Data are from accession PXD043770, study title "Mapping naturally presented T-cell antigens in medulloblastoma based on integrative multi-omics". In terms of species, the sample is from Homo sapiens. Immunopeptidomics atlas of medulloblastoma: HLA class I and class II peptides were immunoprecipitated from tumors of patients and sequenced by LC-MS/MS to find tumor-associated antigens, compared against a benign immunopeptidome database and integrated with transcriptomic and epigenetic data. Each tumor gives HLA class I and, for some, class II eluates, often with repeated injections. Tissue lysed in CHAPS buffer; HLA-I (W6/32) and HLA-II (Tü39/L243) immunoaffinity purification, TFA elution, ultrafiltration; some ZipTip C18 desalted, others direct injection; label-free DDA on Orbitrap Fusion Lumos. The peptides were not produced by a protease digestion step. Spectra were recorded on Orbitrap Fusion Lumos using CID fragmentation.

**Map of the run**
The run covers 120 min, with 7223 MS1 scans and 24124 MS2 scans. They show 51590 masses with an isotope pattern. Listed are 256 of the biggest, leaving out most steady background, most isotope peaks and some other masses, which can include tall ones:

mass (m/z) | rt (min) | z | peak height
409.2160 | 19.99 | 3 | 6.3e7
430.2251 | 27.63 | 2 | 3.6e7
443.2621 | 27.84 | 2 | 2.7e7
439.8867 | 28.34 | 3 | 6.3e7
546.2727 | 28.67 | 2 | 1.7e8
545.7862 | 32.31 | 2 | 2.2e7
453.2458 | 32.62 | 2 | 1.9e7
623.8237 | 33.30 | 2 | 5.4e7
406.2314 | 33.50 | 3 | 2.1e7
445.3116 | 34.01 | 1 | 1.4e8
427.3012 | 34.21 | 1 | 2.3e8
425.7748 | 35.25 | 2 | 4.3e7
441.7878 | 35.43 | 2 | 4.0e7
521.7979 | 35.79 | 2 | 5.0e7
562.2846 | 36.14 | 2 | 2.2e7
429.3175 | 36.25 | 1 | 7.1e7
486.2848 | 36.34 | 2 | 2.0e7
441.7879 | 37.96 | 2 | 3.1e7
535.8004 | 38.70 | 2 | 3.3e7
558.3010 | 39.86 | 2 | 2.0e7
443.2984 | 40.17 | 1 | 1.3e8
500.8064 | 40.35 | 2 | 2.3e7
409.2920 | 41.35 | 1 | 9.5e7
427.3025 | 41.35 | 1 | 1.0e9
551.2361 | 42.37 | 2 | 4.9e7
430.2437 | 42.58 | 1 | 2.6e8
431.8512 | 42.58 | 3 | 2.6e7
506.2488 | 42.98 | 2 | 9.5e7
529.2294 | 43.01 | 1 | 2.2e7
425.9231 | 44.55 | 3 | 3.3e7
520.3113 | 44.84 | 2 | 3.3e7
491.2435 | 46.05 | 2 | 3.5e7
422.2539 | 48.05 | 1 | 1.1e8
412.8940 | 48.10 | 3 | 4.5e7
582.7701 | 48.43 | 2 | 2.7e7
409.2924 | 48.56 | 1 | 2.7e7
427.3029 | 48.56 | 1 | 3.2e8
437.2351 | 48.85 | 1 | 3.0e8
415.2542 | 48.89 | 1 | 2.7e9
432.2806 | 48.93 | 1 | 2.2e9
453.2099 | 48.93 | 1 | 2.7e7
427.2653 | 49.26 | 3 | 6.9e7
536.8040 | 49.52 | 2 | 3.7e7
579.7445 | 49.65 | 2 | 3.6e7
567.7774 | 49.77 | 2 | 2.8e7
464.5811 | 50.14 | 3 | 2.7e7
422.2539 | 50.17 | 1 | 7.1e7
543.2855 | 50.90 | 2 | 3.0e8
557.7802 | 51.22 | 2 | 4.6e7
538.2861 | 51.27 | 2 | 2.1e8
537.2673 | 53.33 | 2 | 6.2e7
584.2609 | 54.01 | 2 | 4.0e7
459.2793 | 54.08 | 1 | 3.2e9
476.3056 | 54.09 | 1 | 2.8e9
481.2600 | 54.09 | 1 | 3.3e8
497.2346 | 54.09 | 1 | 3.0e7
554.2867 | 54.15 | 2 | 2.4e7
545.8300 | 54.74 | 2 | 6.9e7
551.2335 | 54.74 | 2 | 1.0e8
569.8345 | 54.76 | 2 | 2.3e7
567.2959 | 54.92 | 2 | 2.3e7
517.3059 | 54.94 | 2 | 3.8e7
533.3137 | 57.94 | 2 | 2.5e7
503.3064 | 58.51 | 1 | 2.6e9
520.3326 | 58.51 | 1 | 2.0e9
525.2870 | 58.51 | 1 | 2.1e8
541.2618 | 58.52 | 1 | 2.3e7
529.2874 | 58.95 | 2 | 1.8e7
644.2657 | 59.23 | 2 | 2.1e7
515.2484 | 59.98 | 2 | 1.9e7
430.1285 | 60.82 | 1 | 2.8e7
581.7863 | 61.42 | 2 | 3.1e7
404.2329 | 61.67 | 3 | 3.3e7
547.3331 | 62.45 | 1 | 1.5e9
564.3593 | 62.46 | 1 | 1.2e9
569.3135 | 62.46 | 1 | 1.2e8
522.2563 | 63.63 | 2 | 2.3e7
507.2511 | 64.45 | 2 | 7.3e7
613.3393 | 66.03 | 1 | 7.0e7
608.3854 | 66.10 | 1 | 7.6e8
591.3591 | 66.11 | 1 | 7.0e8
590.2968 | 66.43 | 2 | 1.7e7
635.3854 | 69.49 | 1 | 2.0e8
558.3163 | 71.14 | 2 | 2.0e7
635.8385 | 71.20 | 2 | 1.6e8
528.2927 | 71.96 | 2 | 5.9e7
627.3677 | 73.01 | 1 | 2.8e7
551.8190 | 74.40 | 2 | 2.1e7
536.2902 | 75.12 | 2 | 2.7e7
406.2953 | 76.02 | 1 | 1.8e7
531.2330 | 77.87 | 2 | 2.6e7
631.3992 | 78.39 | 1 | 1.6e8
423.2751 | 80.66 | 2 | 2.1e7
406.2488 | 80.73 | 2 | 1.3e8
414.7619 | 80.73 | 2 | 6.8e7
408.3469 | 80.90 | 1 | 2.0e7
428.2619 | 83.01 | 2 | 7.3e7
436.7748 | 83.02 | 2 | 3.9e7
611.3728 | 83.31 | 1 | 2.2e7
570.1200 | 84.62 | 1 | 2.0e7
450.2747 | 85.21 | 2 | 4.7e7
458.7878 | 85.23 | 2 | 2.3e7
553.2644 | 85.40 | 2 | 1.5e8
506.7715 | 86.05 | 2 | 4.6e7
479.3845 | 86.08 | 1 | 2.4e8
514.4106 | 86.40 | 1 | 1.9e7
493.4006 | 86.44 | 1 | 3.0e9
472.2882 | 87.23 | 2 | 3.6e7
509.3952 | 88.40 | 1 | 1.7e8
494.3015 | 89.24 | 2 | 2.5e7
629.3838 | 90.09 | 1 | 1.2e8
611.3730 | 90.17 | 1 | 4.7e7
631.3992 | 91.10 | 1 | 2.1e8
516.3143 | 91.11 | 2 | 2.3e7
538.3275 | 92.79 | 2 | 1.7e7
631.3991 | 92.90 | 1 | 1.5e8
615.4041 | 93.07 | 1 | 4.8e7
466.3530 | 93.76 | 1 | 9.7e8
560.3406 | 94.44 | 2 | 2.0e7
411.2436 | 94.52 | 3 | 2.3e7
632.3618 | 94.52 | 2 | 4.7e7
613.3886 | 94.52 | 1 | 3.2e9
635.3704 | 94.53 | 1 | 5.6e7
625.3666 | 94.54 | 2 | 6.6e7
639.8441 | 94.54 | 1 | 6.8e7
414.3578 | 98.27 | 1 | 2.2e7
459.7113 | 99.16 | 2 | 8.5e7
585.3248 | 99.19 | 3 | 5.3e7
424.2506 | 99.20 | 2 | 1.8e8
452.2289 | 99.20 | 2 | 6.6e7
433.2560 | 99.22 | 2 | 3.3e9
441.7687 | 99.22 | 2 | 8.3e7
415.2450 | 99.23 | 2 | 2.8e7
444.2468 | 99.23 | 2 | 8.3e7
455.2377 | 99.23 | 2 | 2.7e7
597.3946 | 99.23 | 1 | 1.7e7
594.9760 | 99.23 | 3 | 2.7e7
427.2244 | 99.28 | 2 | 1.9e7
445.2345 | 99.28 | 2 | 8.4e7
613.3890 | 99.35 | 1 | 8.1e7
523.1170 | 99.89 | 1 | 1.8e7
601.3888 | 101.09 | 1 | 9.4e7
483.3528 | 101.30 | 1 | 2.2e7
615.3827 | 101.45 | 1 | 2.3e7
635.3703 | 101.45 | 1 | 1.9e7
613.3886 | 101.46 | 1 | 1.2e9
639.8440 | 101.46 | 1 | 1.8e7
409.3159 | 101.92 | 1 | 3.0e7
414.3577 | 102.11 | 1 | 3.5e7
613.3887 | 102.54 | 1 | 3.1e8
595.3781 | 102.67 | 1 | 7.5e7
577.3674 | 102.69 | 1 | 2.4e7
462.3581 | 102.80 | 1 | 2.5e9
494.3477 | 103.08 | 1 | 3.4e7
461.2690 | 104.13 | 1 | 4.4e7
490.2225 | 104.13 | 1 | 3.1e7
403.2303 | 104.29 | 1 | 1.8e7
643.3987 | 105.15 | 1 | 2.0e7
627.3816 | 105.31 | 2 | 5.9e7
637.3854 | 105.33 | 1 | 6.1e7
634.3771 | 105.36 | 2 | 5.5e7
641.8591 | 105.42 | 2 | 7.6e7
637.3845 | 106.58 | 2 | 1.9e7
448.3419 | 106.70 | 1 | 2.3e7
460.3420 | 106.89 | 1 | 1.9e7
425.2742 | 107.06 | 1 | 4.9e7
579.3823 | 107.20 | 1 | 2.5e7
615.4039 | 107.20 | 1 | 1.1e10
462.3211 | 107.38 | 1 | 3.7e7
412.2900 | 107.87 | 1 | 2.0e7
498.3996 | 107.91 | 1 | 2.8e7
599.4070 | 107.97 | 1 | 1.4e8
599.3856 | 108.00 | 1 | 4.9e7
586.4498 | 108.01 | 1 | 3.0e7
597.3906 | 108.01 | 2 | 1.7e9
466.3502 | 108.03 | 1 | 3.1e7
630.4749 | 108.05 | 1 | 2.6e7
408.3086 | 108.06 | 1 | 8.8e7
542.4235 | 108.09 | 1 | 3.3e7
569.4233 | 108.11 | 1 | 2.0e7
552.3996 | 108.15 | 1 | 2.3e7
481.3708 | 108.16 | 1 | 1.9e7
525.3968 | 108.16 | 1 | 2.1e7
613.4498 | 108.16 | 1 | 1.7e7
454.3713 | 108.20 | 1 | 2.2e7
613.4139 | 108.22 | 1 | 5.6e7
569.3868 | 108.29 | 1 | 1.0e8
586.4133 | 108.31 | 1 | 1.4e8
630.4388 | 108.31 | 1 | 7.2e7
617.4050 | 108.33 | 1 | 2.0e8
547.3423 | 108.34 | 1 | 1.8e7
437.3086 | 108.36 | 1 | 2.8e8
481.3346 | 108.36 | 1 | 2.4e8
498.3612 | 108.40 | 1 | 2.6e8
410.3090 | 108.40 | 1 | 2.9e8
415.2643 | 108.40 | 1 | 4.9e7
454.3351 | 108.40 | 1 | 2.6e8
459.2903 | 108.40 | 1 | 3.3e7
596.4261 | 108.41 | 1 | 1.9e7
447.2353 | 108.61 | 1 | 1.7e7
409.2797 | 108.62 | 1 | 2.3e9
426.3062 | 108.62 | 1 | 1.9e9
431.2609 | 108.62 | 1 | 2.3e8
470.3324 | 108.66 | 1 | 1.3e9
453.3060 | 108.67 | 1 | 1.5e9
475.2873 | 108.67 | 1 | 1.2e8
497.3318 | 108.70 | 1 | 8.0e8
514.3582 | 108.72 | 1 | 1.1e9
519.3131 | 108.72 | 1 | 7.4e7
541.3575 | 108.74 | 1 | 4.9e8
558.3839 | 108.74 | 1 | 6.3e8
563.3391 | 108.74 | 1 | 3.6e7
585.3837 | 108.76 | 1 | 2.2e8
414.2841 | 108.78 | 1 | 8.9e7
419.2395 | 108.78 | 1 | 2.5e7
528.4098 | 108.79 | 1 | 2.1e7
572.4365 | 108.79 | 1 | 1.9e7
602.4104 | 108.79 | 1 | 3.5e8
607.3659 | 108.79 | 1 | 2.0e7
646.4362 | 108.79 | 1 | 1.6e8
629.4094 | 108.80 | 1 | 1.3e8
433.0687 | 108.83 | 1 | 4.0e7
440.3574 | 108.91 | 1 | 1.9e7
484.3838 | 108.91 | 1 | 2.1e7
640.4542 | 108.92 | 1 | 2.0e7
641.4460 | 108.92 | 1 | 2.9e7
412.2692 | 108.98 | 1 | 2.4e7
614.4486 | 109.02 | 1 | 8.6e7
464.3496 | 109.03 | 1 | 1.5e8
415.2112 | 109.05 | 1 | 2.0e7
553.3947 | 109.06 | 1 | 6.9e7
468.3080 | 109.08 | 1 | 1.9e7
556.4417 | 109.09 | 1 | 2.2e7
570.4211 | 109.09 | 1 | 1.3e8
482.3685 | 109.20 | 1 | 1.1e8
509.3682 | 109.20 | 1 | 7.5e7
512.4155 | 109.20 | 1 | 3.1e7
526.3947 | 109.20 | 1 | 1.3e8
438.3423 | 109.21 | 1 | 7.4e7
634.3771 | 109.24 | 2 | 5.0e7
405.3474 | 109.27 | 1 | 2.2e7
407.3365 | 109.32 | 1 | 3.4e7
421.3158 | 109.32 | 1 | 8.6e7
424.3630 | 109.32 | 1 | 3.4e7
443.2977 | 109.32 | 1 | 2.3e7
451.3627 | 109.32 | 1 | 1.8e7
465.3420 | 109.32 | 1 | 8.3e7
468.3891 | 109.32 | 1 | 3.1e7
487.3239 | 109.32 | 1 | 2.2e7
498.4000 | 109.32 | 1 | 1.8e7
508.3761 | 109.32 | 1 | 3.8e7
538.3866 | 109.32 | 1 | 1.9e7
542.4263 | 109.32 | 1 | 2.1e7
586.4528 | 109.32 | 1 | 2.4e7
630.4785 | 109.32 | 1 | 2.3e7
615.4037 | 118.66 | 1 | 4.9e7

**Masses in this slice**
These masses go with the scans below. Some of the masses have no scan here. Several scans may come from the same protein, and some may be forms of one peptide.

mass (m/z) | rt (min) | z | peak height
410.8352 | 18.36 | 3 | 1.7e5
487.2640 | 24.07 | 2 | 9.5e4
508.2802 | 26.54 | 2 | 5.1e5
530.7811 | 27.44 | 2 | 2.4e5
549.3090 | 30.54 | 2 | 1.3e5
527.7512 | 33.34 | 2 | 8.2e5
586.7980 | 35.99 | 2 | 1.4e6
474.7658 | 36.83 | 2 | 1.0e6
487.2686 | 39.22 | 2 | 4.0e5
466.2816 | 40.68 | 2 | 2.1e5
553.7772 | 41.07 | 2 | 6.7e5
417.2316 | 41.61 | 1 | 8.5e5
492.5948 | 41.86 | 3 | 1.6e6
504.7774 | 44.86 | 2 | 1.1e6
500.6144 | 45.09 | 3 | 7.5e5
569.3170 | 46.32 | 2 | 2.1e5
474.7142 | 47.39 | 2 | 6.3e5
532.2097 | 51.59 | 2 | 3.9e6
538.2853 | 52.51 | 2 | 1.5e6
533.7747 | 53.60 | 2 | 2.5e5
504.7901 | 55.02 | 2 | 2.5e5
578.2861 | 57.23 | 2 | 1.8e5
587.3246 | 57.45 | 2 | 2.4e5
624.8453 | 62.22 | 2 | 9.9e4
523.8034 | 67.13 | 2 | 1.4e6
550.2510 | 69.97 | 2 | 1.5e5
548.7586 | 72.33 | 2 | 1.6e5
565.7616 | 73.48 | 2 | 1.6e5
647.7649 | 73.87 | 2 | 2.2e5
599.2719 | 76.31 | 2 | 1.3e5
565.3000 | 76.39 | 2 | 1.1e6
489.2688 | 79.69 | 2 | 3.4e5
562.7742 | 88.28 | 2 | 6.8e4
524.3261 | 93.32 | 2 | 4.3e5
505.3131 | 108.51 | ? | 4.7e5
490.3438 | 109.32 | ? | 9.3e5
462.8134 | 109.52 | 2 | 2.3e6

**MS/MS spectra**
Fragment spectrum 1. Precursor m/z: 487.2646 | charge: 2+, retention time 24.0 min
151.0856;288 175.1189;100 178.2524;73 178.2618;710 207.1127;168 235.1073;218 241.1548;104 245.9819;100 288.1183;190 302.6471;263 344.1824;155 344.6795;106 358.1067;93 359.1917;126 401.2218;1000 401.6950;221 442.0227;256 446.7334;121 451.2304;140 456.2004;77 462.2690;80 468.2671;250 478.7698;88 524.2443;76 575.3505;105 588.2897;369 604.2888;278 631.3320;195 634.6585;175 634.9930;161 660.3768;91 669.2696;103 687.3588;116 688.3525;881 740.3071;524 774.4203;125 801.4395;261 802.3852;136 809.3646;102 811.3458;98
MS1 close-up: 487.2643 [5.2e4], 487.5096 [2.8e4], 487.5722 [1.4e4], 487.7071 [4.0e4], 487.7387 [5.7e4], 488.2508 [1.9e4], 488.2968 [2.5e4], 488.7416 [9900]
Assignments:
175.1189  y1
344.6795  y6^2+
401.2218  y7^2+
468.2671  y4
631.3320  y5
688.3525  y6
801.4395  y7
Best hit: TAIGYGHVR, secure
From: Ubiquitin carboxyl-terminal hydrolase 9X (USP9X, Q93008) (or a close relative)
Probably mixed in: TADVHFER/2 at m/z 487.74, with b3 288.1183, y3 451.2304, b5 524.2443, y4 588.2897, y5 687.3588, y6 802.3852

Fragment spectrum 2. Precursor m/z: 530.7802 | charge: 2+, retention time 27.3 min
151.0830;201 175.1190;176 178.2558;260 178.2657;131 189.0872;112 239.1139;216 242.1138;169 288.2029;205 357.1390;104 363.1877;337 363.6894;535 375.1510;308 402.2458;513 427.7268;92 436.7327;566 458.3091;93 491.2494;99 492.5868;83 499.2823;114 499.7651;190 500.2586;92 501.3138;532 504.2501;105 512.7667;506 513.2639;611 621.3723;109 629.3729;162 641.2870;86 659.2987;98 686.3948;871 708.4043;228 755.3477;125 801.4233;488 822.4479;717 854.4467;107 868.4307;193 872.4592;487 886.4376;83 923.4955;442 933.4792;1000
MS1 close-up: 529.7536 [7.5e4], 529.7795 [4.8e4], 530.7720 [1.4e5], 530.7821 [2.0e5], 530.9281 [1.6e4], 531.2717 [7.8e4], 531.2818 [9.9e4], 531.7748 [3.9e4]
Assignments:
175.1190  y1
239.1139  b2
288.2029  y2
458.3091  y4
621.3723  y5
708.4043  y6
755.3477  b7-H2O
822.4479  y7
868.4307  b8-H2O
886.4376  b8
923.4955  y8
Best hit: HTNSYGIIR, secure
From: Pre-mRNA-processing-splicing factor 8 (PRPF8, Q6P2Q9)

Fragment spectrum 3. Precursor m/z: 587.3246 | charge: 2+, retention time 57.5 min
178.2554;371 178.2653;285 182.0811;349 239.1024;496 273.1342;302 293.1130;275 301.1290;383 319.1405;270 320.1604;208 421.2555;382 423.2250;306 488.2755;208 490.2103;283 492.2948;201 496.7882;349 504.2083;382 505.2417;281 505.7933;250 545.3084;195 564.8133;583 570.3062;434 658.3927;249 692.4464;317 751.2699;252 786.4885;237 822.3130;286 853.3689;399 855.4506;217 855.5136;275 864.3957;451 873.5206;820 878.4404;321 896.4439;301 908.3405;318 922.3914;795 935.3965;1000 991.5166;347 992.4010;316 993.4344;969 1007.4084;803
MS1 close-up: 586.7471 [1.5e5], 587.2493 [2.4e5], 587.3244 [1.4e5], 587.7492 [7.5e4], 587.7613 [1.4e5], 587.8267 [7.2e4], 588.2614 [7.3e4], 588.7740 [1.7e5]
Assignments:
182.0811  y1
273.1342  a2
301.1290  b2
319.1405  y2
488.2755  b8-NH3^2+
496.7882  b8^2+
545.3084  y4
658.3927  y5
786.4885  y6
855.5136  b7
873.5206  y7
Best hit: NWSKILLHY, secure
From: Telomeric repeat-binding factor 1 (TERF1, P54274)

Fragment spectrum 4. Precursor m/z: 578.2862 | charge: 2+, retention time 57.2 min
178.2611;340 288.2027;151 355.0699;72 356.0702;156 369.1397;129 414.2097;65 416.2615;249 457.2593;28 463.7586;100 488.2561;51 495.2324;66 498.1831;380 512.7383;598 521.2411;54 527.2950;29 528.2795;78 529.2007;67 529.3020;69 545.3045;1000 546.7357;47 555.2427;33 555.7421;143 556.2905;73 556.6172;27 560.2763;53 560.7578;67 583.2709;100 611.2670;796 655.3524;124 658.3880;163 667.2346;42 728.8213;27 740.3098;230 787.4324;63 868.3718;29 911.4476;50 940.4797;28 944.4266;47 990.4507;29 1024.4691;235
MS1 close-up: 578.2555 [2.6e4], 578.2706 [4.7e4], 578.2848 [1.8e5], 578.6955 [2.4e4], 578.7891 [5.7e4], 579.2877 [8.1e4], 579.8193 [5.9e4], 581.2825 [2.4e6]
Assignments:
288.2027  y2
369.1397  b3
414.2097  int. EQR
416.2615  y3
498.1831  b4
512.7383  b8^2+
527.2950  y4-H2O
528.2795  y4-NH3
545.3045  y4
583.2709  a5
611.2670  b5
658.3880  y5
740.3098  b6
787.4324  y6
868.3718  b7
1024.4691  b8
Best hit: [-17.0265]-QEQEIEQRL, secure
From: Transcriptional repressor p66-alpha (GATAD2A, Q86YP4) (or a close relative)

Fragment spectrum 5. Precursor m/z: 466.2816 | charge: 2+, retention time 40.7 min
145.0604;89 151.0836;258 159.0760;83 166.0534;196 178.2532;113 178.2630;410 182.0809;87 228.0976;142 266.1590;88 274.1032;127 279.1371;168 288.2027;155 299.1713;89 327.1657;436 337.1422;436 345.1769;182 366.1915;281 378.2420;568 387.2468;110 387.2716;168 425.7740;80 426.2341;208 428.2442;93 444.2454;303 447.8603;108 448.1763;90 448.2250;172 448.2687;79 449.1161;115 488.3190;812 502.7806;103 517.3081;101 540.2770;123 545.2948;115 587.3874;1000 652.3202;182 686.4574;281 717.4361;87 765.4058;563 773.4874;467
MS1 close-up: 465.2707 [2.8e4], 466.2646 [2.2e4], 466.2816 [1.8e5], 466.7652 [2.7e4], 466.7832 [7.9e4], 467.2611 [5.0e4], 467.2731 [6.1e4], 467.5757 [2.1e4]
Assignments:
159.0760  b2
228.0976  b3-H2O
288.2027  y2
327.1657  b4-H2O
345.1769  b4
378.2420  y7-H2O^2+
387.2468  y7^2+
387.2716  y3
426.2341  b5-H2O
444.2454  b5
488.3190  y4
545.2948  b6
587.3874  y5
686.4574  y6
773.4874  y7
Best hit: SASVVTVLR, secure
From: Neuroplastin (NPTN, Q9Y639)

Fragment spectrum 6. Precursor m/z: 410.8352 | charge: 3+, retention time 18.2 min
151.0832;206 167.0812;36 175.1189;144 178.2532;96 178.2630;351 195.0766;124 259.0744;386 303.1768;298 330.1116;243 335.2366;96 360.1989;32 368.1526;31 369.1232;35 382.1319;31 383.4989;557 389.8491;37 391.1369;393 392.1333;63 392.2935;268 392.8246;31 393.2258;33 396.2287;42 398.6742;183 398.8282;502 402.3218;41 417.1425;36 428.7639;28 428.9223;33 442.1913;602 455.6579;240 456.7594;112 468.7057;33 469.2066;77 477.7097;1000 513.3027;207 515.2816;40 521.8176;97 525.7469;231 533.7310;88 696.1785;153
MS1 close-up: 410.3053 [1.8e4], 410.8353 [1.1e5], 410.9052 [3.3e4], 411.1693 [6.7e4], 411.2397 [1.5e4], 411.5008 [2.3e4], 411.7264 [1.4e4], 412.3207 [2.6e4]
Assignments: nothing assigned
Best hit: no peptide assigned

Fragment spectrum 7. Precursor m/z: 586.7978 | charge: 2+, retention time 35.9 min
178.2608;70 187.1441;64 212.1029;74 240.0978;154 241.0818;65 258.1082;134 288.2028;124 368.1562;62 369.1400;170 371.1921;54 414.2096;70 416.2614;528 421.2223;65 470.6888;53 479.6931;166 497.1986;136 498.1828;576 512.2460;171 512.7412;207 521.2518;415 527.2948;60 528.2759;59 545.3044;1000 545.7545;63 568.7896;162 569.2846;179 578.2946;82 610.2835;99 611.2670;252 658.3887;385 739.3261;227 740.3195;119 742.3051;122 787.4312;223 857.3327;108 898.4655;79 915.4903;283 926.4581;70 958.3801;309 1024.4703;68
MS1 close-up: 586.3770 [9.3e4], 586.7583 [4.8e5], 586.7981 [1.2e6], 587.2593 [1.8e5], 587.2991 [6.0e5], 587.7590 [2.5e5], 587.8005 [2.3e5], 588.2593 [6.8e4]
Relative to scan 4, the neutral mass is about 17.02 Da heavier. Recurring here: scan 4's y2, y3, y4, y5 and y6. Shifted by that mass, divided by the ion's charge: scan 4's b8^2+ to 521.2518.
Assignments:
240.0978  b2-H2O
241.0818  b2-NH3
258.1082  b2
288.2028  y2
368.1562  b3-H2O
369.1400  b3-NH3
371.1921  int. QEI
414.2096  int. EQR
416.2614  y3
497.1986  b4-H2O
498.1828  b4-NH3
512.2460  b8-H2O^2+
512.7412  b8-NH3^2+
521.2518  b8^2+
527.2948  y4-H2O
528.2759  y4-NH3
545.3044  y4
610.2835  b5-H2O
611.2670  b5-NH3
658.3887  y5
739.3261  b6-H2O
787.4312  y6
898.4655  y7-NH3
915.4903  y7
1024.4703  b8-NH3
Best hit: QEQEIEQRL, secure
From: Transcriptional repressor p66-alpha (GATAD2A, Q86YP4) (or a close relative)

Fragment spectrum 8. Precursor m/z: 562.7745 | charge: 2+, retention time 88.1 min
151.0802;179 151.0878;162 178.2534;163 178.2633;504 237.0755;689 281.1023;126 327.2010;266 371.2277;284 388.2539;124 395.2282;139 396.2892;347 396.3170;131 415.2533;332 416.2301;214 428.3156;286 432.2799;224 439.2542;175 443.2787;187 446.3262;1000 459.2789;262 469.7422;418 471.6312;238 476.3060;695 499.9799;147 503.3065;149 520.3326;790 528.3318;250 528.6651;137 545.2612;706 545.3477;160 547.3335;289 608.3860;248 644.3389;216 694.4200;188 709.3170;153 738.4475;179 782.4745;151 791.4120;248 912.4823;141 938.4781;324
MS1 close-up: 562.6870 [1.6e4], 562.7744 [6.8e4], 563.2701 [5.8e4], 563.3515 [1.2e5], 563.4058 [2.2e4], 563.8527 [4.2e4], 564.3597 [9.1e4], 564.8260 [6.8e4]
Assignments:
416.2301  y3
469.7422  y7^2+
644.3389  y5
709.3170  b6
791.4120  y6
938.4781  y7
Best hit: GEFFDIHLF, probable
From: von Willebrand factor (VWF, P04275)

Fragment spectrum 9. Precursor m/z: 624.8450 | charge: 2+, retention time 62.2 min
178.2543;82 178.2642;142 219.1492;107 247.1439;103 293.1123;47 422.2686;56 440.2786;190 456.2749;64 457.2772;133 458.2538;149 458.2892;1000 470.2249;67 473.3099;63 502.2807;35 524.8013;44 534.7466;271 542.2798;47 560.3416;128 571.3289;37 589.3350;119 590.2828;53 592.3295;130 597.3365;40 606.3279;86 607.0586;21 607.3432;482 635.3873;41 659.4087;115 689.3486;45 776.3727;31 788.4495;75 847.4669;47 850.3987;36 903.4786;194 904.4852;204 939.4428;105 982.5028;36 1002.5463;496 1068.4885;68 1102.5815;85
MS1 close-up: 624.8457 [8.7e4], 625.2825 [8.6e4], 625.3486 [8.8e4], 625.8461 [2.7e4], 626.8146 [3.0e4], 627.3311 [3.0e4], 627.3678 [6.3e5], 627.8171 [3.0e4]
Assignments:
219.1492  a2
247.1439  b2
456.2749  y4-NH3
473.3099  y4
560.3416  y5
590.2828  b5
659.4087  y6
689.3486  b6
776.3727  b7
788.4495  y7
903.4786  y8
904.4852  y8 13C
1002.5463  y9
1102.5815  b10
Best hit: FVVDEVSNIVK, secure
From: Dynein light chain Tctex-type 1 (DYNLT1, P63172)

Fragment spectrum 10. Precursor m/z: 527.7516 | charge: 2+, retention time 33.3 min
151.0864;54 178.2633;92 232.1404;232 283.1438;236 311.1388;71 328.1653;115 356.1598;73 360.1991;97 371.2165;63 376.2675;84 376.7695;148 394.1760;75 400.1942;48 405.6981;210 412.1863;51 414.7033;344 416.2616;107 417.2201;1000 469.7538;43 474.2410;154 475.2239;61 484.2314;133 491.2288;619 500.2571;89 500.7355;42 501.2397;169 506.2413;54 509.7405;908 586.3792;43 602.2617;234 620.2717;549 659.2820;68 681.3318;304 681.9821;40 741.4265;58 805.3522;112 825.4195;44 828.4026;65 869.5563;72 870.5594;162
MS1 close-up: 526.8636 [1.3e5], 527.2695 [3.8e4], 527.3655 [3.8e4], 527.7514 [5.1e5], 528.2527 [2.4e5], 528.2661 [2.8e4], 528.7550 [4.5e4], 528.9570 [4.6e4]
Assignments:
232.1404  y2
283.1438  int. FY-CO
311.1388  int. FY
356.1598  b3-H2O
360.1991  y3
394.1760  int. FYT-H2O
400.1942  y4-NH3
405.6981  y7-H2O^2+
412.1863  int. FYT
414.7033  y7^2+
417.2201  y4
500.2571  y5-H2O
501.2397  y5-NH3
620.2717  b5-H2O
681.3318  y6
805.3522  b7-H2O
828.4026  y7
Best hit: EPFYTGQGR, secure
From: Nuclear factor 1 A-type (NFIA, Q12857)

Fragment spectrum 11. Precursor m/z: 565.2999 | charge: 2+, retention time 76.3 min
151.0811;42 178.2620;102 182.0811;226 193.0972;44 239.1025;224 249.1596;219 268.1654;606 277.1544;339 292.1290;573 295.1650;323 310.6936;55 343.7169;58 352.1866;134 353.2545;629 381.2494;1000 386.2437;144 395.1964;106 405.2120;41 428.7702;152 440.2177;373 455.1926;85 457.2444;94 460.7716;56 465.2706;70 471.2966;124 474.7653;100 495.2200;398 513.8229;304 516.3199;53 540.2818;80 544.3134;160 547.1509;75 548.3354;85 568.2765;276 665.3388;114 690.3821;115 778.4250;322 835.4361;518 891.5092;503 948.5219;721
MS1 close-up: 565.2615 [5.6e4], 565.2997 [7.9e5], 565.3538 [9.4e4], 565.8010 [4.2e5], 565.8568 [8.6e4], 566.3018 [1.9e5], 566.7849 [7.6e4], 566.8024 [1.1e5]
Assignments:
182.0811  y1
249.1596  a2
268.1654  int. PGL
277.1544  b2
295.1650  y2
381.2494  int. PGLL
440.2177  b3
455.1926  int. YYQ
465.2706  y4
540.2818  a4
568.2765  b4
690.3821  y6
835.4361  b7
948.5219  b8
Best hit: LYYQPGLLY, secure
From: RNA 3'-terminal phosphate cyclase-like protein (RCL1, Q9Y2P8)
Probably mixed in: WLHDIILGY/2 at m/z 565.31, with y2 239.1025, y3 352.1866, b5 665.3388, b6 778.4250, b7 891.5092

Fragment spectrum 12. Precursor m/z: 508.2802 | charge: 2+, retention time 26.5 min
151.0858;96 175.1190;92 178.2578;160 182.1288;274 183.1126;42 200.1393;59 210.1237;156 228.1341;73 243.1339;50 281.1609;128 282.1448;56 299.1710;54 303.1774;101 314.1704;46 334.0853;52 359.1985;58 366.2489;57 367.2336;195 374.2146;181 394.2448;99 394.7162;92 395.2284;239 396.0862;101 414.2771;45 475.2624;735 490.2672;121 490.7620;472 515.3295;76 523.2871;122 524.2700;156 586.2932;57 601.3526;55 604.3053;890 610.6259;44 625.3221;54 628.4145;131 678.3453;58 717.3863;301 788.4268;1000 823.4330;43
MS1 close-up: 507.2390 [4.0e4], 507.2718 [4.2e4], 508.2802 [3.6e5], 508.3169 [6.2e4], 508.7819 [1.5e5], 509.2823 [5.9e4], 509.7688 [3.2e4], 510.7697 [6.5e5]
Assignments:
175.1190  y1
200.1393  a2
210.1237  b2-H2O
228.1341  b2
243.1339  int. LE
281.1609  b3-H2O
282.1448  b3-NH3
299.1710  b3
303.1774  y2
314.1704  int. ALE
359.1985  y6^2+
374.2146  y3
394.2448  b4-H2O
394.7162  y7^2+
395.2284  b4-NH3
475.2624  y4
523.2871  b5-H2O
524.2700  b5-NH3
586.2932  y5-H2O
604.3053  y5
625.3221  b6-NH3
717.3863  y6
788.4268  y7
823.4330  b8-H2O
Best hit: QVALETAQR, secure
From: Plectin (PLEC, Q15149)

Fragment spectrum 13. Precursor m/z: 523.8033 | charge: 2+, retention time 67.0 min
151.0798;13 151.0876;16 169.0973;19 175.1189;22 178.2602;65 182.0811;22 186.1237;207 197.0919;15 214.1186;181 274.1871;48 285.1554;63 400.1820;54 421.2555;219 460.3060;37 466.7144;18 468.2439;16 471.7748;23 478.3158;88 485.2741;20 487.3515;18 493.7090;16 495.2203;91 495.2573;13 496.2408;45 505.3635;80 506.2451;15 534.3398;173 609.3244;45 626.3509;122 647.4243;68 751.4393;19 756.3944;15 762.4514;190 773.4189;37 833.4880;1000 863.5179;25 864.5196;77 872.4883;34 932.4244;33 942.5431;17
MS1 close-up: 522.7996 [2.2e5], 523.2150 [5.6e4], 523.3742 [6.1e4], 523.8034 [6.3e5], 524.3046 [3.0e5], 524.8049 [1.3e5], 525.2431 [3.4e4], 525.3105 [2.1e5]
Assignments:
175.1189  y1
186.1237  a2
197.0919  b2-NH3
214.1186  b2
274.1871  y2
285.1554  b3
400.1820  b4
421.2555  y3
495.2573  b5-H2O
496.2408  b5-NH3
534.3398  y4
609.3244  b6-NH3
626.3509  b6
647.4243  y5
756.3944  b7-NH3
762.4514  y6
773.4189  b7
833.4880  y7
872.4883  b8
Best hit: NVADILFVR, secure
From: Ubiquitin carboxyl-terminal hydrolase 9X (USP9X, Q93008)

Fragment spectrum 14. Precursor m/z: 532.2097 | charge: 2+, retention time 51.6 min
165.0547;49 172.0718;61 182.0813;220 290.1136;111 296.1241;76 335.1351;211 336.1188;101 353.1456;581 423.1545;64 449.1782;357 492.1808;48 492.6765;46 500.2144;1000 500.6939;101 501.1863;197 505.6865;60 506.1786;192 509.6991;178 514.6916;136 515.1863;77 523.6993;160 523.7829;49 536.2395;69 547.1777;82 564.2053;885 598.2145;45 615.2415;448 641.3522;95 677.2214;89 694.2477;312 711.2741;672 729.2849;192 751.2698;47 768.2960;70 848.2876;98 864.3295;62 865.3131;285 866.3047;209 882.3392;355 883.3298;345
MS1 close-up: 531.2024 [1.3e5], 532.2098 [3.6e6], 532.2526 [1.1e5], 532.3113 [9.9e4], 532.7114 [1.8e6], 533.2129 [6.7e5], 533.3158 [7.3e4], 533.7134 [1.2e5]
Assignments:
172.0718  b2
182.0813  y1
296.1241  y2
335.1351  b3
336.1188  y3-NH3
353.1456  y3
449.1782  b4
500.2144  y4
523.6993  parent-NH3^2+
547.1777  b5-NH3
564.2053  b5
598.2145  y5-NH3
615.2415  y5
694.2477  b6-NH3
711.2741  b6
729.2849  y6
751.2698  b7-NH3
768.2960  b7
864.3295  b8-H2O
865.3131  b8-NH3
882.3392  b8
Best hit: GNYNDFGNY, secure
From: Heterogeneous nuclear ribonucleoproteins A2/B1 (HNRNPA2B1, P22626) (or a close relative)

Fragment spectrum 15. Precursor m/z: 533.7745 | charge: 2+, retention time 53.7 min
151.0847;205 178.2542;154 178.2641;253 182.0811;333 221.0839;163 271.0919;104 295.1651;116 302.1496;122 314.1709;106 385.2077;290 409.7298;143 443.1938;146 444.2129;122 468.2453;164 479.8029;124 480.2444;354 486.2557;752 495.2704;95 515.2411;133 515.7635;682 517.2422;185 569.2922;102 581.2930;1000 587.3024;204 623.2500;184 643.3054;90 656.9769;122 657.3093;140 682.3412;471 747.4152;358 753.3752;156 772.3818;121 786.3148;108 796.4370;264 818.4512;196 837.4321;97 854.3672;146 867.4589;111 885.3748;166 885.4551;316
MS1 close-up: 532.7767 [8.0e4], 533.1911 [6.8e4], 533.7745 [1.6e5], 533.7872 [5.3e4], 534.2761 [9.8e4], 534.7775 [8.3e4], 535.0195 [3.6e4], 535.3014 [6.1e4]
Assignments:
182.0811  y1
295.1651  y2
314.1709  b3
385.2077  b4
468.2453  b5-H2O
480.2444  y4
486.2557  b5
569.2922  b6-H2O
581.2930  y5
587.3024  b6
682.3412  y6
753.3752  y7
772.3818  b8
867.4589  b9-H2O
Best hit: AEIATTGQLY, secure
From: Brevican core protein (BCAN, Q96GW7)

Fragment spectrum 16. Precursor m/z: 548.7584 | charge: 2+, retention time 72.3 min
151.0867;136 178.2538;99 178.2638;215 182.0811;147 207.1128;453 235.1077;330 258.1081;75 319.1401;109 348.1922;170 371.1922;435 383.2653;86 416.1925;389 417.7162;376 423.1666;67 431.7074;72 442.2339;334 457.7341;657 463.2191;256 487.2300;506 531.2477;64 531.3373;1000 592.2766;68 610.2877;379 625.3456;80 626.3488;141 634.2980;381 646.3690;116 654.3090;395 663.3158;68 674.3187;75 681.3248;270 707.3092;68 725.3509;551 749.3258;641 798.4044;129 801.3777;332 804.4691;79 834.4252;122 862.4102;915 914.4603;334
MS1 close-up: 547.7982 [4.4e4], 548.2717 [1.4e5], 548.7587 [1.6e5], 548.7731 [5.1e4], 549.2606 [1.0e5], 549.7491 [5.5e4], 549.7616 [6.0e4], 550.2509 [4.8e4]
Assignments:
182.0811  y1
207.1128  a2
235.1077  b2
319.1401  y2
348.1922  b3
416.1925  y3
431.7074  y7^2+
463.2191  b4
487.2300  y4
592.2766  b5-H2O
610.2877  b5
634.2980  y5
663.3158  b6-H2O
681.3248  b6
749.3258  y6
862.4102  y7
Best hit: SFLDFAPHY, secure
From: 1-phosphatidylinositol 3-phosphate 5-kinase (PIKFYVE, Q9Y2I7)
Probably mixed in: QEIPGEFIY/2 at m/z 548.27, with b2 258.1081, b3 371.1922, y3 442.2339, b6 654.3090, y6 725.3509, b7 801.3777, b8 914.4603

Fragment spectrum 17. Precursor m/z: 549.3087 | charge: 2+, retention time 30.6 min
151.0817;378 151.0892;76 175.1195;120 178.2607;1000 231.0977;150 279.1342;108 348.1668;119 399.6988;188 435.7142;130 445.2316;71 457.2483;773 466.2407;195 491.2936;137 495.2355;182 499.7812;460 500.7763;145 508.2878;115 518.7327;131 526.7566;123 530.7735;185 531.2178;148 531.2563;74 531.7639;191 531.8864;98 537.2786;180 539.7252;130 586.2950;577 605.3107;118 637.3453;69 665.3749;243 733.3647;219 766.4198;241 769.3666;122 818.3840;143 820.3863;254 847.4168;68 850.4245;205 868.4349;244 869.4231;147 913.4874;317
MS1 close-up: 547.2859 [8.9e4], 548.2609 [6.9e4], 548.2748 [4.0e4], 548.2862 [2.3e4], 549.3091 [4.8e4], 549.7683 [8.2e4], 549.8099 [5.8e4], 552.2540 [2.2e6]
Assignments:
175.1195  y1
457.2483  y7^2+
466.2407  y3
537.2786  y4
665.3749  y5
766.4198  y6
913.4874  y7
Best hit: AIFTKAYQR, secure
From: DNA mismatch repair protein Msh6 (MSH6, P52701)
Probably mixed in: TEVNM[+15.9949]ARVY/2 at m/z 549.77, with b2 231.0977, y4 508.2878, y6 769.3666, b7 818.3840, y7 868.4349

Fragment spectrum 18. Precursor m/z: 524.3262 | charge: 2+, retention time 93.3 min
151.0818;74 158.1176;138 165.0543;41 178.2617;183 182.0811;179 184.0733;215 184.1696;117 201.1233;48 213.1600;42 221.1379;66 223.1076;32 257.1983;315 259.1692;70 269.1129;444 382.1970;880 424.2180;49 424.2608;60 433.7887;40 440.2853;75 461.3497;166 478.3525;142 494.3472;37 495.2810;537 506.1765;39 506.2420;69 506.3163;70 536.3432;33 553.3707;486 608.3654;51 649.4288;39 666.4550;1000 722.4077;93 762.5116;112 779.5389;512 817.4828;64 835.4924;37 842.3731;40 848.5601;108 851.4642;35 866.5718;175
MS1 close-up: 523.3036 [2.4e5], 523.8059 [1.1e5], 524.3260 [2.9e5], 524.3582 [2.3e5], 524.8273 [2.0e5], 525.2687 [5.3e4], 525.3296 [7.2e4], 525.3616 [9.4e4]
Assignments:
182.0811  y1
201.1233  int. LS
213.1600  b2
269.1129  y2
382.1970  y3
440.2853  b4
495.2810  y4
536.3432  b5-NH3
553.3707  b5
608.3654  y5
649.4288  b6-NH3
666.4550  b6
722.4077  y6
762.5116  b7-NH3
779.5389  b7
817.4828  y7-H2O
835.4924  y7
848.5601  b8-H2O
866.5718  b8
Best hit: IVINLLLSY, secure
From: Mitogen-activated protein kinase kinase kinase 5 (MAP3K5, Q99683)

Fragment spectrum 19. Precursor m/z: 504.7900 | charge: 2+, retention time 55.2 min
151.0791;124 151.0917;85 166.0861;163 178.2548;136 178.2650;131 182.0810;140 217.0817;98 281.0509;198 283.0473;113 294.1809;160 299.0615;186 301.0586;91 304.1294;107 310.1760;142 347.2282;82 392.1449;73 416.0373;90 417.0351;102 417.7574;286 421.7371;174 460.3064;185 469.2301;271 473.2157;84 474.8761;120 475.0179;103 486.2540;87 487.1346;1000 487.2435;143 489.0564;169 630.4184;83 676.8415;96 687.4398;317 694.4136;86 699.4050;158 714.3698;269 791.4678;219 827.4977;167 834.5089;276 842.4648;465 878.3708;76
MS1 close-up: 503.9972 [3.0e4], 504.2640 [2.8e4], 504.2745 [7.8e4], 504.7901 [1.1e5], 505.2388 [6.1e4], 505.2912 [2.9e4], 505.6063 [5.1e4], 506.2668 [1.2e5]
Assignments:
304.1294  b3-H2O
347.2282  y3
417.7574  y8^2+
630.4184  y6
687.4398  y7
834.5089  y8
Best hit: SSFGGLILSK, probable
From: Solute carrier family 41 member 3 (SLC41A3, Q96GZ6)

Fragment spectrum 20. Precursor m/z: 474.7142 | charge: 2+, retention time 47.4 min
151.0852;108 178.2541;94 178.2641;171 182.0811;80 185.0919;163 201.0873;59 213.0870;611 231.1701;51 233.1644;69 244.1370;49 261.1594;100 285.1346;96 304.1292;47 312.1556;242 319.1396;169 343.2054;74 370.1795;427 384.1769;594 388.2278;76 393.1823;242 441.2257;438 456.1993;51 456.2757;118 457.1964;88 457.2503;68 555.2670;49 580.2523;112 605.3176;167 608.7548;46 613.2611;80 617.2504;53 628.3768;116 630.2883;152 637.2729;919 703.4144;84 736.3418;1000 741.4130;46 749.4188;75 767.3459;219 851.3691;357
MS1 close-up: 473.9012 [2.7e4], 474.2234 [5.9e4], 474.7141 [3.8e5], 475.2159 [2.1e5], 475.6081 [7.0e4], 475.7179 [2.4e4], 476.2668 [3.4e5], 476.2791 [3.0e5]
Assignments:
182.0811  y1
185.0919  a2
213.0870  b2
285.1346  int. FH
312.1556  b3
319.1396  y2
384.1769  b7^2+
456.1993  int. GNFH
580.2523  y4
613.2611  b6-NH3
630.2883  b6
637.2729  y5
736.3418  y6
767.3459  b7
851.3691  y7
Best hit: PDVGNFHY, secure
From: Histone deacetylase 3 (HDAC3, O15379)

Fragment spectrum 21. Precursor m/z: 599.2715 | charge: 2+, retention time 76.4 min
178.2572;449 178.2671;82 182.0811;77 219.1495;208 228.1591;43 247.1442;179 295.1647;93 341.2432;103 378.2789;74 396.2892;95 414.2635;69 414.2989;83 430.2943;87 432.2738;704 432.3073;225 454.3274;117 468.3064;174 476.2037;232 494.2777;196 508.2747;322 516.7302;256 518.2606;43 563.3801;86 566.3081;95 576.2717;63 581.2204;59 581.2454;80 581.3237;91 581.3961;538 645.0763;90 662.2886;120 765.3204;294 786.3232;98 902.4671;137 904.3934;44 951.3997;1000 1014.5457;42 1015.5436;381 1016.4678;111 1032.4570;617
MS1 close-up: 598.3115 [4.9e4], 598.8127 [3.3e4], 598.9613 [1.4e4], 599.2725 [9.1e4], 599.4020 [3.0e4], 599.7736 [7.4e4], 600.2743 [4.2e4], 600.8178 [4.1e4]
Assignments:
219.1495  a2
247.1442  b2
476.2037  y7^2+
516.7302  b8^2+
765.3204  y6
951.3997  y7
1032.4570  b8
Best hit: VFWGEHFEF, probable
From: Disabled homolog 2-interacting protein (DAB2IP, Q5VWQ8) (or a close relative)

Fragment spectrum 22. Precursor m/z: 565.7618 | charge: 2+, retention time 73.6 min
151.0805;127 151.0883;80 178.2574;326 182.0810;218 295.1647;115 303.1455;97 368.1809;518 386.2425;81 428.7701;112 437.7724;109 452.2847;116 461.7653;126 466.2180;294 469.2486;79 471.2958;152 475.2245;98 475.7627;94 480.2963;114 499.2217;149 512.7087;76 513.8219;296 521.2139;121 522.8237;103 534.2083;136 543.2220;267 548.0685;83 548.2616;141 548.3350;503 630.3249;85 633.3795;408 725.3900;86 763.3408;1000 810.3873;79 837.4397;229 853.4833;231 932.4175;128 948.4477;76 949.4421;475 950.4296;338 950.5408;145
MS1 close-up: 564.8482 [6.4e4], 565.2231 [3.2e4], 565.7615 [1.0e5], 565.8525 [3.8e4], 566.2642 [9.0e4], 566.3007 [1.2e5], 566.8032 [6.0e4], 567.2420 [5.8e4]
Assignments:
182.0810  y1
368.1809  y3
763.3408  b6
932.4175  b8-NH3
949.4421  b8
Best hit: WENSFVSVY, uncertain
From: Pre-mRNA-processing-splicing factor 8 (PRPF8, Q6P2Q9), if the peptide is right

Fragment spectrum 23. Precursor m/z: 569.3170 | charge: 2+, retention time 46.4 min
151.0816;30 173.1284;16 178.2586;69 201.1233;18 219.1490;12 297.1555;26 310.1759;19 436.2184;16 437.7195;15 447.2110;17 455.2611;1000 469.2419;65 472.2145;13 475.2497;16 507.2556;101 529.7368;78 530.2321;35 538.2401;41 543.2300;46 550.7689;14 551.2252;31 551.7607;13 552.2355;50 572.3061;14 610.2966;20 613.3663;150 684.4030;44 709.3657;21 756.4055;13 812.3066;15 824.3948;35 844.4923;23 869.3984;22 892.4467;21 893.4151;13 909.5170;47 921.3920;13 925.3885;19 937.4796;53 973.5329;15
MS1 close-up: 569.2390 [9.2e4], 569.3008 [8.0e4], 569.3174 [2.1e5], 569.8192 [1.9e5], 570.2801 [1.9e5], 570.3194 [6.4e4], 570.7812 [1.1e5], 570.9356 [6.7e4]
Assignments:
201.1233  a2
297.1555  int. PQA
436.2184  b4-H2O
455.2611  y8^2+
507.2556  b5-H2O
613.3663  y5
684.4030  y6
909.5170  y8
Best hit: EVPQAPEVLR, probable
From: Nck-associated protein 5-like (NCKAP5L, Q9HCH0)

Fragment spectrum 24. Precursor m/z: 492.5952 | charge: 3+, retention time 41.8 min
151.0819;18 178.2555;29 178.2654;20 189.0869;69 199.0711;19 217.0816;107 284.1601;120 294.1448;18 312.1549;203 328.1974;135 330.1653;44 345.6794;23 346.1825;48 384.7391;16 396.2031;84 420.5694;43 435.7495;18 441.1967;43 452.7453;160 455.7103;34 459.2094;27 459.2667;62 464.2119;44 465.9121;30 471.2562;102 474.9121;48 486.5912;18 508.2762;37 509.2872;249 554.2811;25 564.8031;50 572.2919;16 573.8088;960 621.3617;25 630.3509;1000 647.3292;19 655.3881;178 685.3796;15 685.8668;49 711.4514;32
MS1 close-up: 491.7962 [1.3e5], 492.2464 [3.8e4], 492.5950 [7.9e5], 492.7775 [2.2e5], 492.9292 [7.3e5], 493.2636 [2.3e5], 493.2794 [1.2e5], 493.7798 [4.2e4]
Assignments:
189.0869  a2
199.0711  b2-H2O
217.0816  b2
312.1549  b3-H2O
330.1653  b3
345.6794  y6^2+
396.2031  y7^2+
420.5694  y11^3+
441.1967  b4-H2O
452.7453  y8^2+
459.2094  b4
486.5912  parent-H2O^3+
509.2872  y9^2+
554.2811  b5-H2O
564.8031  y10-H2O^2+
572.2919  b5
573.8088  y10^2+
630.3509  y11^2+
685.3796  b6
Best hit: DTIEIITDRQSGK, secure
From: Heterogeneous nuclear ribonucleoproteins A2/B1 (HNRNPA2B1, P22626)

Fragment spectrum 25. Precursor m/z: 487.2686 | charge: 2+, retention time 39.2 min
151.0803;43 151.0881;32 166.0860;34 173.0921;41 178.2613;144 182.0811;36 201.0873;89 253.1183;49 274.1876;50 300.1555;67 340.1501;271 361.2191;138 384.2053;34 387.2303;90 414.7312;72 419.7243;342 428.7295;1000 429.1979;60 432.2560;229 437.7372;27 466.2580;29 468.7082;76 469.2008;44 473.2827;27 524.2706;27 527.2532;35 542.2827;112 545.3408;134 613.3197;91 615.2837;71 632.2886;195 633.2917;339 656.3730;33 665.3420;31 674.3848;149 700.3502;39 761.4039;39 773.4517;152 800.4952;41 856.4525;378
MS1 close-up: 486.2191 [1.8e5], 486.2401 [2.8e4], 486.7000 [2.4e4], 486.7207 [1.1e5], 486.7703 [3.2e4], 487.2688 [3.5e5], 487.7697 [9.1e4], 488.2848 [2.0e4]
Assignments:
173.0921  a2
201.0873  b2
274.1876  y2
300.1555  b3
361.2191  y3
387.2303  y7^2+
419.7243  b8-H2O^2+
428.7295  b8^2+
429.1979  b4
432.2560  y4
524.2706  b5-H2O
542.2827  b5
545.3408  y5
613.3197  b6
656.3730  y6-H2O
674.3848  y6
700.3502  b7
773.4517  y7
856.4525  b8
Best hit: AEVELASRV, secure
From: Plectin (PLEC, Q15149)

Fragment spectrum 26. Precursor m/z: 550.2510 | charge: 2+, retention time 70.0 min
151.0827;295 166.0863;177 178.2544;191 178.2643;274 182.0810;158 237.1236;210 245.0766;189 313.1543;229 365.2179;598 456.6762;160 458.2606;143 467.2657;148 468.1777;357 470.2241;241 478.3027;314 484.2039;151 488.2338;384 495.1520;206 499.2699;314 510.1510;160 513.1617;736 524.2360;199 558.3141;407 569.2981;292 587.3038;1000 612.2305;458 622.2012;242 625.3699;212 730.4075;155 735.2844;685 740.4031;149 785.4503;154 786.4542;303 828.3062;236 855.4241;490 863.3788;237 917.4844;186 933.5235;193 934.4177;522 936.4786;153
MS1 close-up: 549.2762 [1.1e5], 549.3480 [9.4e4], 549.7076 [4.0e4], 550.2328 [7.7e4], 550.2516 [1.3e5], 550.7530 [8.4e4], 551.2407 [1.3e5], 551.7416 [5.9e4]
Assignments:
166.0863  y1
237.1236  y2
245.0766  b2
365.2179  y3
478.3027  y4
622.2012  b5
625.3699  y5
735.2844  b6
740.4031  y6
855.4241  y7
863.3788  b7
934.4177  b8
Best hit: DEDDFIKAF, secure
From: CLIP-associating protein 2 (CLASP2, O75122)

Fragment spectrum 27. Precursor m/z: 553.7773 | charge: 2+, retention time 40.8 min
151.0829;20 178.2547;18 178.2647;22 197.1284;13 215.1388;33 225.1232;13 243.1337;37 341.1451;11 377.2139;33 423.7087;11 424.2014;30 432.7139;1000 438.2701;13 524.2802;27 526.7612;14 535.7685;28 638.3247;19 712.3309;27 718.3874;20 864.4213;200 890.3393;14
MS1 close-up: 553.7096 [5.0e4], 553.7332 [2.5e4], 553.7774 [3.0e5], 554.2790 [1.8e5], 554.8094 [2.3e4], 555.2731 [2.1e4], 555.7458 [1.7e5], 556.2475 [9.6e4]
Assignments:
215.1388  a2
225.1232  b2-H2O
243.1337  b2
341.1451  int. PEN
377.2139  y3
423.7087  y7-H2O^2+
424.2014  y7-NH3^2+
432.7139  y7^2+
524.2802  y4
638.3247  y5
712.3309  b6-H2O
864.4213  y7
Best hit: EIPENFTTR, secure
From: DNA mismatch repair protein Msh6 (MSH6, P52701)

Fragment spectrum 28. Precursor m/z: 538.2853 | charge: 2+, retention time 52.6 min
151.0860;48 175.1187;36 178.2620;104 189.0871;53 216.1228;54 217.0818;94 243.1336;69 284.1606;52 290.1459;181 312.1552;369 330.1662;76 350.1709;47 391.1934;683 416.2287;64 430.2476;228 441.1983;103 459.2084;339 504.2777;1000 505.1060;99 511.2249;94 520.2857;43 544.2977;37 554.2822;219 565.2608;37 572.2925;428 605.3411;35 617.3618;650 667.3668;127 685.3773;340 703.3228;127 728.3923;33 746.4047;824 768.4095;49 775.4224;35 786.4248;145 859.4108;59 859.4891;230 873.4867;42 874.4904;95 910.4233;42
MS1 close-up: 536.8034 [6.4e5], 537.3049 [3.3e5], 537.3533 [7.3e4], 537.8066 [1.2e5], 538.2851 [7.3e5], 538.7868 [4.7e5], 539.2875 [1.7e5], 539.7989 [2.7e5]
Compared with scan 24, this peptide measures about 400.21 Da lighter. The peaks in common include that scan's b2, b3, b4, b5 and b6. Shifted by that mass, divided by the ion's charge: scan 24's y11^2+ to 430.2476 (y7^2+ here).
Assignments:
175.1187  y1
189.0871  a2
217.0818  b2
243.1336  int. IE
290.1459  y2
312.1552  b3-H2O
330.1662  b3
391.1934  y3
430.2476  y7^2+
441.1983  b4-H2O
459.2084  b4
504.2777  y4
544.2977  a5
554.2822  b5-H2O
572.2925  b5
617.3618  y5
667.3668  b6-H2O
685.3773  b6
728.3923  y6-H2O
746.4047  y6
768.4095  b7-H2O
786.4248  b7
859.4891  y7
Best hit: DTIEIITDR, secure
From: Heterogeneous nuclear ribonucleoproteins A2/B1 (HNRNPA2B1, P22626)

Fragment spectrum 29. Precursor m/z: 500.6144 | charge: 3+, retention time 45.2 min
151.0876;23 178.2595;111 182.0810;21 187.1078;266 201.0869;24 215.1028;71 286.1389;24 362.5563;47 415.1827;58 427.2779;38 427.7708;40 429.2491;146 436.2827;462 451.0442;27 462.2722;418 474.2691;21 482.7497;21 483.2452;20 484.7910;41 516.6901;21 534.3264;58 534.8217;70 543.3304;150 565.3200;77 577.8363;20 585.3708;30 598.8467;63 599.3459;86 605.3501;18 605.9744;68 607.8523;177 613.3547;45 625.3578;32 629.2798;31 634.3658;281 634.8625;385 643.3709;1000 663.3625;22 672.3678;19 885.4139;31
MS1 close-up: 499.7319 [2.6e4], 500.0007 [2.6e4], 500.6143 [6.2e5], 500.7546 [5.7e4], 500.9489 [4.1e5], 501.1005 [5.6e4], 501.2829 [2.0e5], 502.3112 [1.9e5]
Assignments:
187.1078  a2
201.0869  int. AE
215.1028  b2
286.1389  b3
415.1827  b4
427.2779  y7-H2O^2+
427.7708  y7-NH3^2+
429.2491  y11^3+
436.2827  y7^2+
462.2722  y12^3+
484.7910  y8-H2O^2+
534.3264  y9-H2O^2+
534.8217  y9-NH3^2+
543.3304  y9^2+
598.8467  y10-H2O^2+
599.3459  y10-H2O^2+ 13C
607.8523  y10^2+
629.2798  b6
634.3658  y11-H2O^2+
634.8625  y11-NH3^2+
643.3709  y11^2+
663.3625  b12^2+
Best hit: DVAEVDTVRRALR, probable
From: Plectin (PLEC, Q15149)

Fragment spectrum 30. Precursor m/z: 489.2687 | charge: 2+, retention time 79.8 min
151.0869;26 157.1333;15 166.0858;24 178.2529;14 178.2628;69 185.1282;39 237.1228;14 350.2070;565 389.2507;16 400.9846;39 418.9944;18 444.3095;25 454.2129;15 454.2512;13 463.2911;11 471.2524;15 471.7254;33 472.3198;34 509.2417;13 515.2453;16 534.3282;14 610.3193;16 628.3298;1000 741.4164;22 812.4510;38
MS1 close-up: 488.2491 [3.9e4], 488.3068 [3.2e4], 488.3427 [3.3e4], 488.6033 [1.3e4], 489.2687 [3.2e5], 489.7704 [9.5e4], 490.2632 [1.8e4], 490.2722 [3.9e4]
Assignments:
157.1333  int. AI-CO
166.0858  y1
185.1282  int. AI
237.1228  y2
350.2070  y3
463.2911  y4
515.2453  b5
534.3282  y5
610.3193  b6-H2O
628.3298  b6
741.4164  b7
812.4510  b8
Best hit: SEVQAILAF, favoured or EKQEILAF, outside chance
More than one peptide fits the precursor and some of the fragments.
From: Fermitin family homolog 3 (FERMT3, Q86UX7), if the peptide is right

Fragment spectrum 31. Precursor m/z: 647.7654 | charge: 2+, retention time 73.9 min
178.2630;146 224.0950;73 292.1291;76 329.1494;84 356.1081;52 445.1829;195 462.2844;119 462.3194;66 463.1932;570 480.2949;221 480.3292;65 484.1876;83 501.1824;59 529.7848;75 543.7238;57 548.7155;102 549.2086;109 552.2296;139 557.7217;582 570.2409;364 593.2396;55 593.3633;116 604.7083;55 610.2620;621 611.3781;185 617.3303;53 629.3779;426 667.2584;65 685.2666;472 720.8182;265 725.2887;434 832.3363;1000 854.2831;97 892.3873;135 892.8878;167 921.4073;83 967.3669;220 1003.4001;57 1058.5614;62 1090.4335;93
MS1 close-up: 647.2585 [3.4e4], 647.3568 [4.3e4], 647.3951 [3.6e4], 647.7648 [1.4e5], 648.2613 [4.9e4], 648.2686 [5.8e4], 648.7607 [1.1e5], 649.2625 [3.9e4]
Assignments:
292.1291  y2
356.1081  b3-H2O
445.1829  y4-H2O
463.1932  y4
552.2296  b5-H2O
570.2409  b5
593.2396  y5-NH3
610.2620  y5
667.2584  b6-H2O
685.2666  b6
725.2887  y6
832.3363  b7
921.4073  y8
1003.4001  b9
1090.4335  b10
Best hit: EEDPVDFGNSW, secure
From: von Willebrand factor (VWF, P04275)

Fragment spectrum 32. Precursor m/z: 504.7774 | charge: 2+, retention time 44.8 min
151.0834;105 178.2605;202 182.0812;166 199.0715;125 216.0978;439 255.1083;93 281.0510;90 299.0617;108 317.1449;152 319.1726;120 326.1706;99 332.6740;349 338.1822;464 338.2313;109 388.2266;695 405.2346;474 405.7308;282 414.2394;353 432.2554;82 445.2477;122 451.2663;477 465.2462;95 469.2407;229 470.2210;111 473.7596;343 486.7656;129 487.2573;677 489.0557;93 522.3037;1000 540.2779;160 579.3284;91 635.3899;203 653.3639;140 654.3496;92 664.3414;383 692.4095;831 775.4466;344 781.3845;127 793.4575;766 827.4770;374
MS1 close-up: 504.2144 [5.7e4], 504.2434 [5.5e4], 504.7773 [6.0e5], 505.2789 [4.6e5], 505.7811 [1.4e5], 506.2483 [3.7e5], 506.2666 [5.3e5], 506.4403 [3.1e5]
Assignments:
182.0812  y1
199.0715  b2-NH3
216.0978  b2
317.1449  b3
338.1822  y2
388.2266  y7-H2O^2+
405.2346  b8-H2O^2+
405.7308  b8-NH3^2+
414.2394  b8^2+
445.2477  y8-H2O^2+
451.2663  y3
469.2407  b5-H2O
470.2210  b5-NH3
522.3037  y4
540.2779  b6-H2O
635.3899  y5
653.3639  b7-H2O
654.3496  b7-NH3
692.4095  y6
775.4466  y7-H2O
793.4575  y7
827.4770  b8
Best hit: TNTGLALRY, secure
From: von Willebrand factor (VWF, P04275)

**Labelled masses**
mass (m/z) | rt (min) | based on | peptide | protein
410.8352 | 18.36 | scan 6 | unassigned | -
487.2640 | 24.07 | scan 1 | TAIGYGHVR | USP9X (or a close relative)
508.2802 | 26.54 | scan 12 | QVALETAQR | PLEC
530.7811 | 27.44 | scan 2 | HTNSYGIIR | PRPF8
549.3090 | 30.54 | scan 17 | AIFTKAYQR | MSH6
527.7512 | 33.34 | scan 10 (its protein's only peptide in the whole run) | EPFYTGQGR | NFIA (rests on one peptide)
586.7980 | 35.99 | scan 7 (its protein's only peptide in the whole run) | QEQEIEQRL | GATAD2A (or a close relative) (rests on one peptide)
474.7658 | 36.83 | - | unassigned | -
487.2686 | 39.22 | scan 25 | AEVELASRV | PLEC
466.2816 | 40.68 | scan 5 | SASVVTVLR | NPTN
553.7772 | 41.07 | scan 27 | EIPENFTTR | MSH6
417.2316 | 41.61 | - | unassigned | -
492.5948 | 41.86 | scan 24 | DTIEIITDRQSGK | HNRNPA2B1
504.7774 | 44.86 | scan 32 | TNTGLALRY | VWF
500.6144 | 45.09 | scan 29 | DVAEVDTVRRALR | PLEC
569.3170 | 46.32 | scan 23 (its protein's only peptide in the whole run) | EVPQAPEVLR | NCKAP5L (rests on one peptide)
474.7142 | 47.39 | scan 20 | PDVGNFHY | HDAC3
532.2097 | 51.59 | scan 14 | GNYNDFGNY | HNRNPA2B1 (or a close relative)
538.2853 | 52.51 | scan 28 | DTIEIITDR | HNRNPA2B1
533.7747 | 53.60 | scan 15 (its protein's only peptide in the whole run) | AEIATTGQLY | BCAN (rests on one peptide)
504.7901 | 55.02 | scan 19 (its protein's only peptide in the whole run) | SSFGGLILSK | SLC41A3 (rests on one peptide)
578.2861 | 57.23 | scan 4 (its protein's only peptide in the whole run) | [-17.0265]-QEQEIEQRL | GATAD2A (or a close relative) (rests on one peptide)
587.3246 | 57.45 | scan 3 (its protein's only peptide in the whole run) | NWSKILLHY | TERF1 (rests on one peptide)
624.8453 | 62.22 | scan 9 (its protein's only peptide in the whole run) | FVVDEVSNIVK | DYNLT1 (rests on one peptide)
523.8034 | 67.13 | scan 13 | NVADILFVR | USP9X
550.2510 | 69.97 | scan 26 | DEDDFIKAF | CLASP2
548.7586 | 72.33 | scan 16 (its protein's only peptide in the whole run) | SFLDFAPHY | PIKFYVE (rests on one peptide)
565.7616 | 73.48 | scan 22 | WENSFVSVY (uncertain) | PRPF8, if the peptide is right
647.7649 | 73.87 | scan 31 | EEDPVDFGNSW | VWF
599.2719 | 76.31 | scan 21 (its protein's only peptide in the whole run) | VFWGEHFEF | DAB2IP (or a close relative) (rests on one peptide)
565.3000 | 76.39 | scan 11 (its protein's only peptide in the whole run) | LYYQPGLLY | RCL1 (rests on one peptide)
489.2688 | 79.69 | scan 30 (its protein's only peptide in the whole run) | SEVQAILAF (uncertain) | FERMT3, if the peptide is right (rests on one peptide)
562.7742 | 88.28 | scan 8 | GEFFDIHLF | VWF
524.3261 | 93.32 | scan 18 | IVINLLLSY | MAP3K5
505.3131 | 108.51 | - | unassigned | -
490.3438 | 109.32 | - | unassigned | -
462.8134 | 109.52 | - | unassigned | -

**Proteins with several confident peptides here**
- Scans 1 and 13: 2 peptides of Ubiquitin carboxyl-terminal hydrolase 9X (USP9X, Q93008). These scans cover residues 1160-1168 and 2274-2282 of its 2554 residues. 1 of the peptides could also come from a close relative.
- Scans 8, 31 and 32: 3 peptides of von Willebrand factor (VWF, P04275). These scans cover residues 89-97, 1015-1025 and 1576-1584 of its 2813 residues.
- Scans 12, 25 and 29: 3 peptides of Plectin (PLEC, Q15149). These scans cover residues 1650-1658, 1701-1709 and 3146-3158 of its 4684 residues.
- Scans 14, 24 and 28: 3 peptides of Heterogeneous nuclear ribonucleoproteins A2/B1 (HNRNPA2B1, P22626). These scans cover residues 139-151 and 298-306 of its 353 residues. 1 of the peptides could also come from a close relative.
- Scans 17 and 27: 2 peptides of DNA mismatch repair protein Msh6 (MSH6, P52701). These scans cover residues 724-732 and 980-988 of its 1360 residues.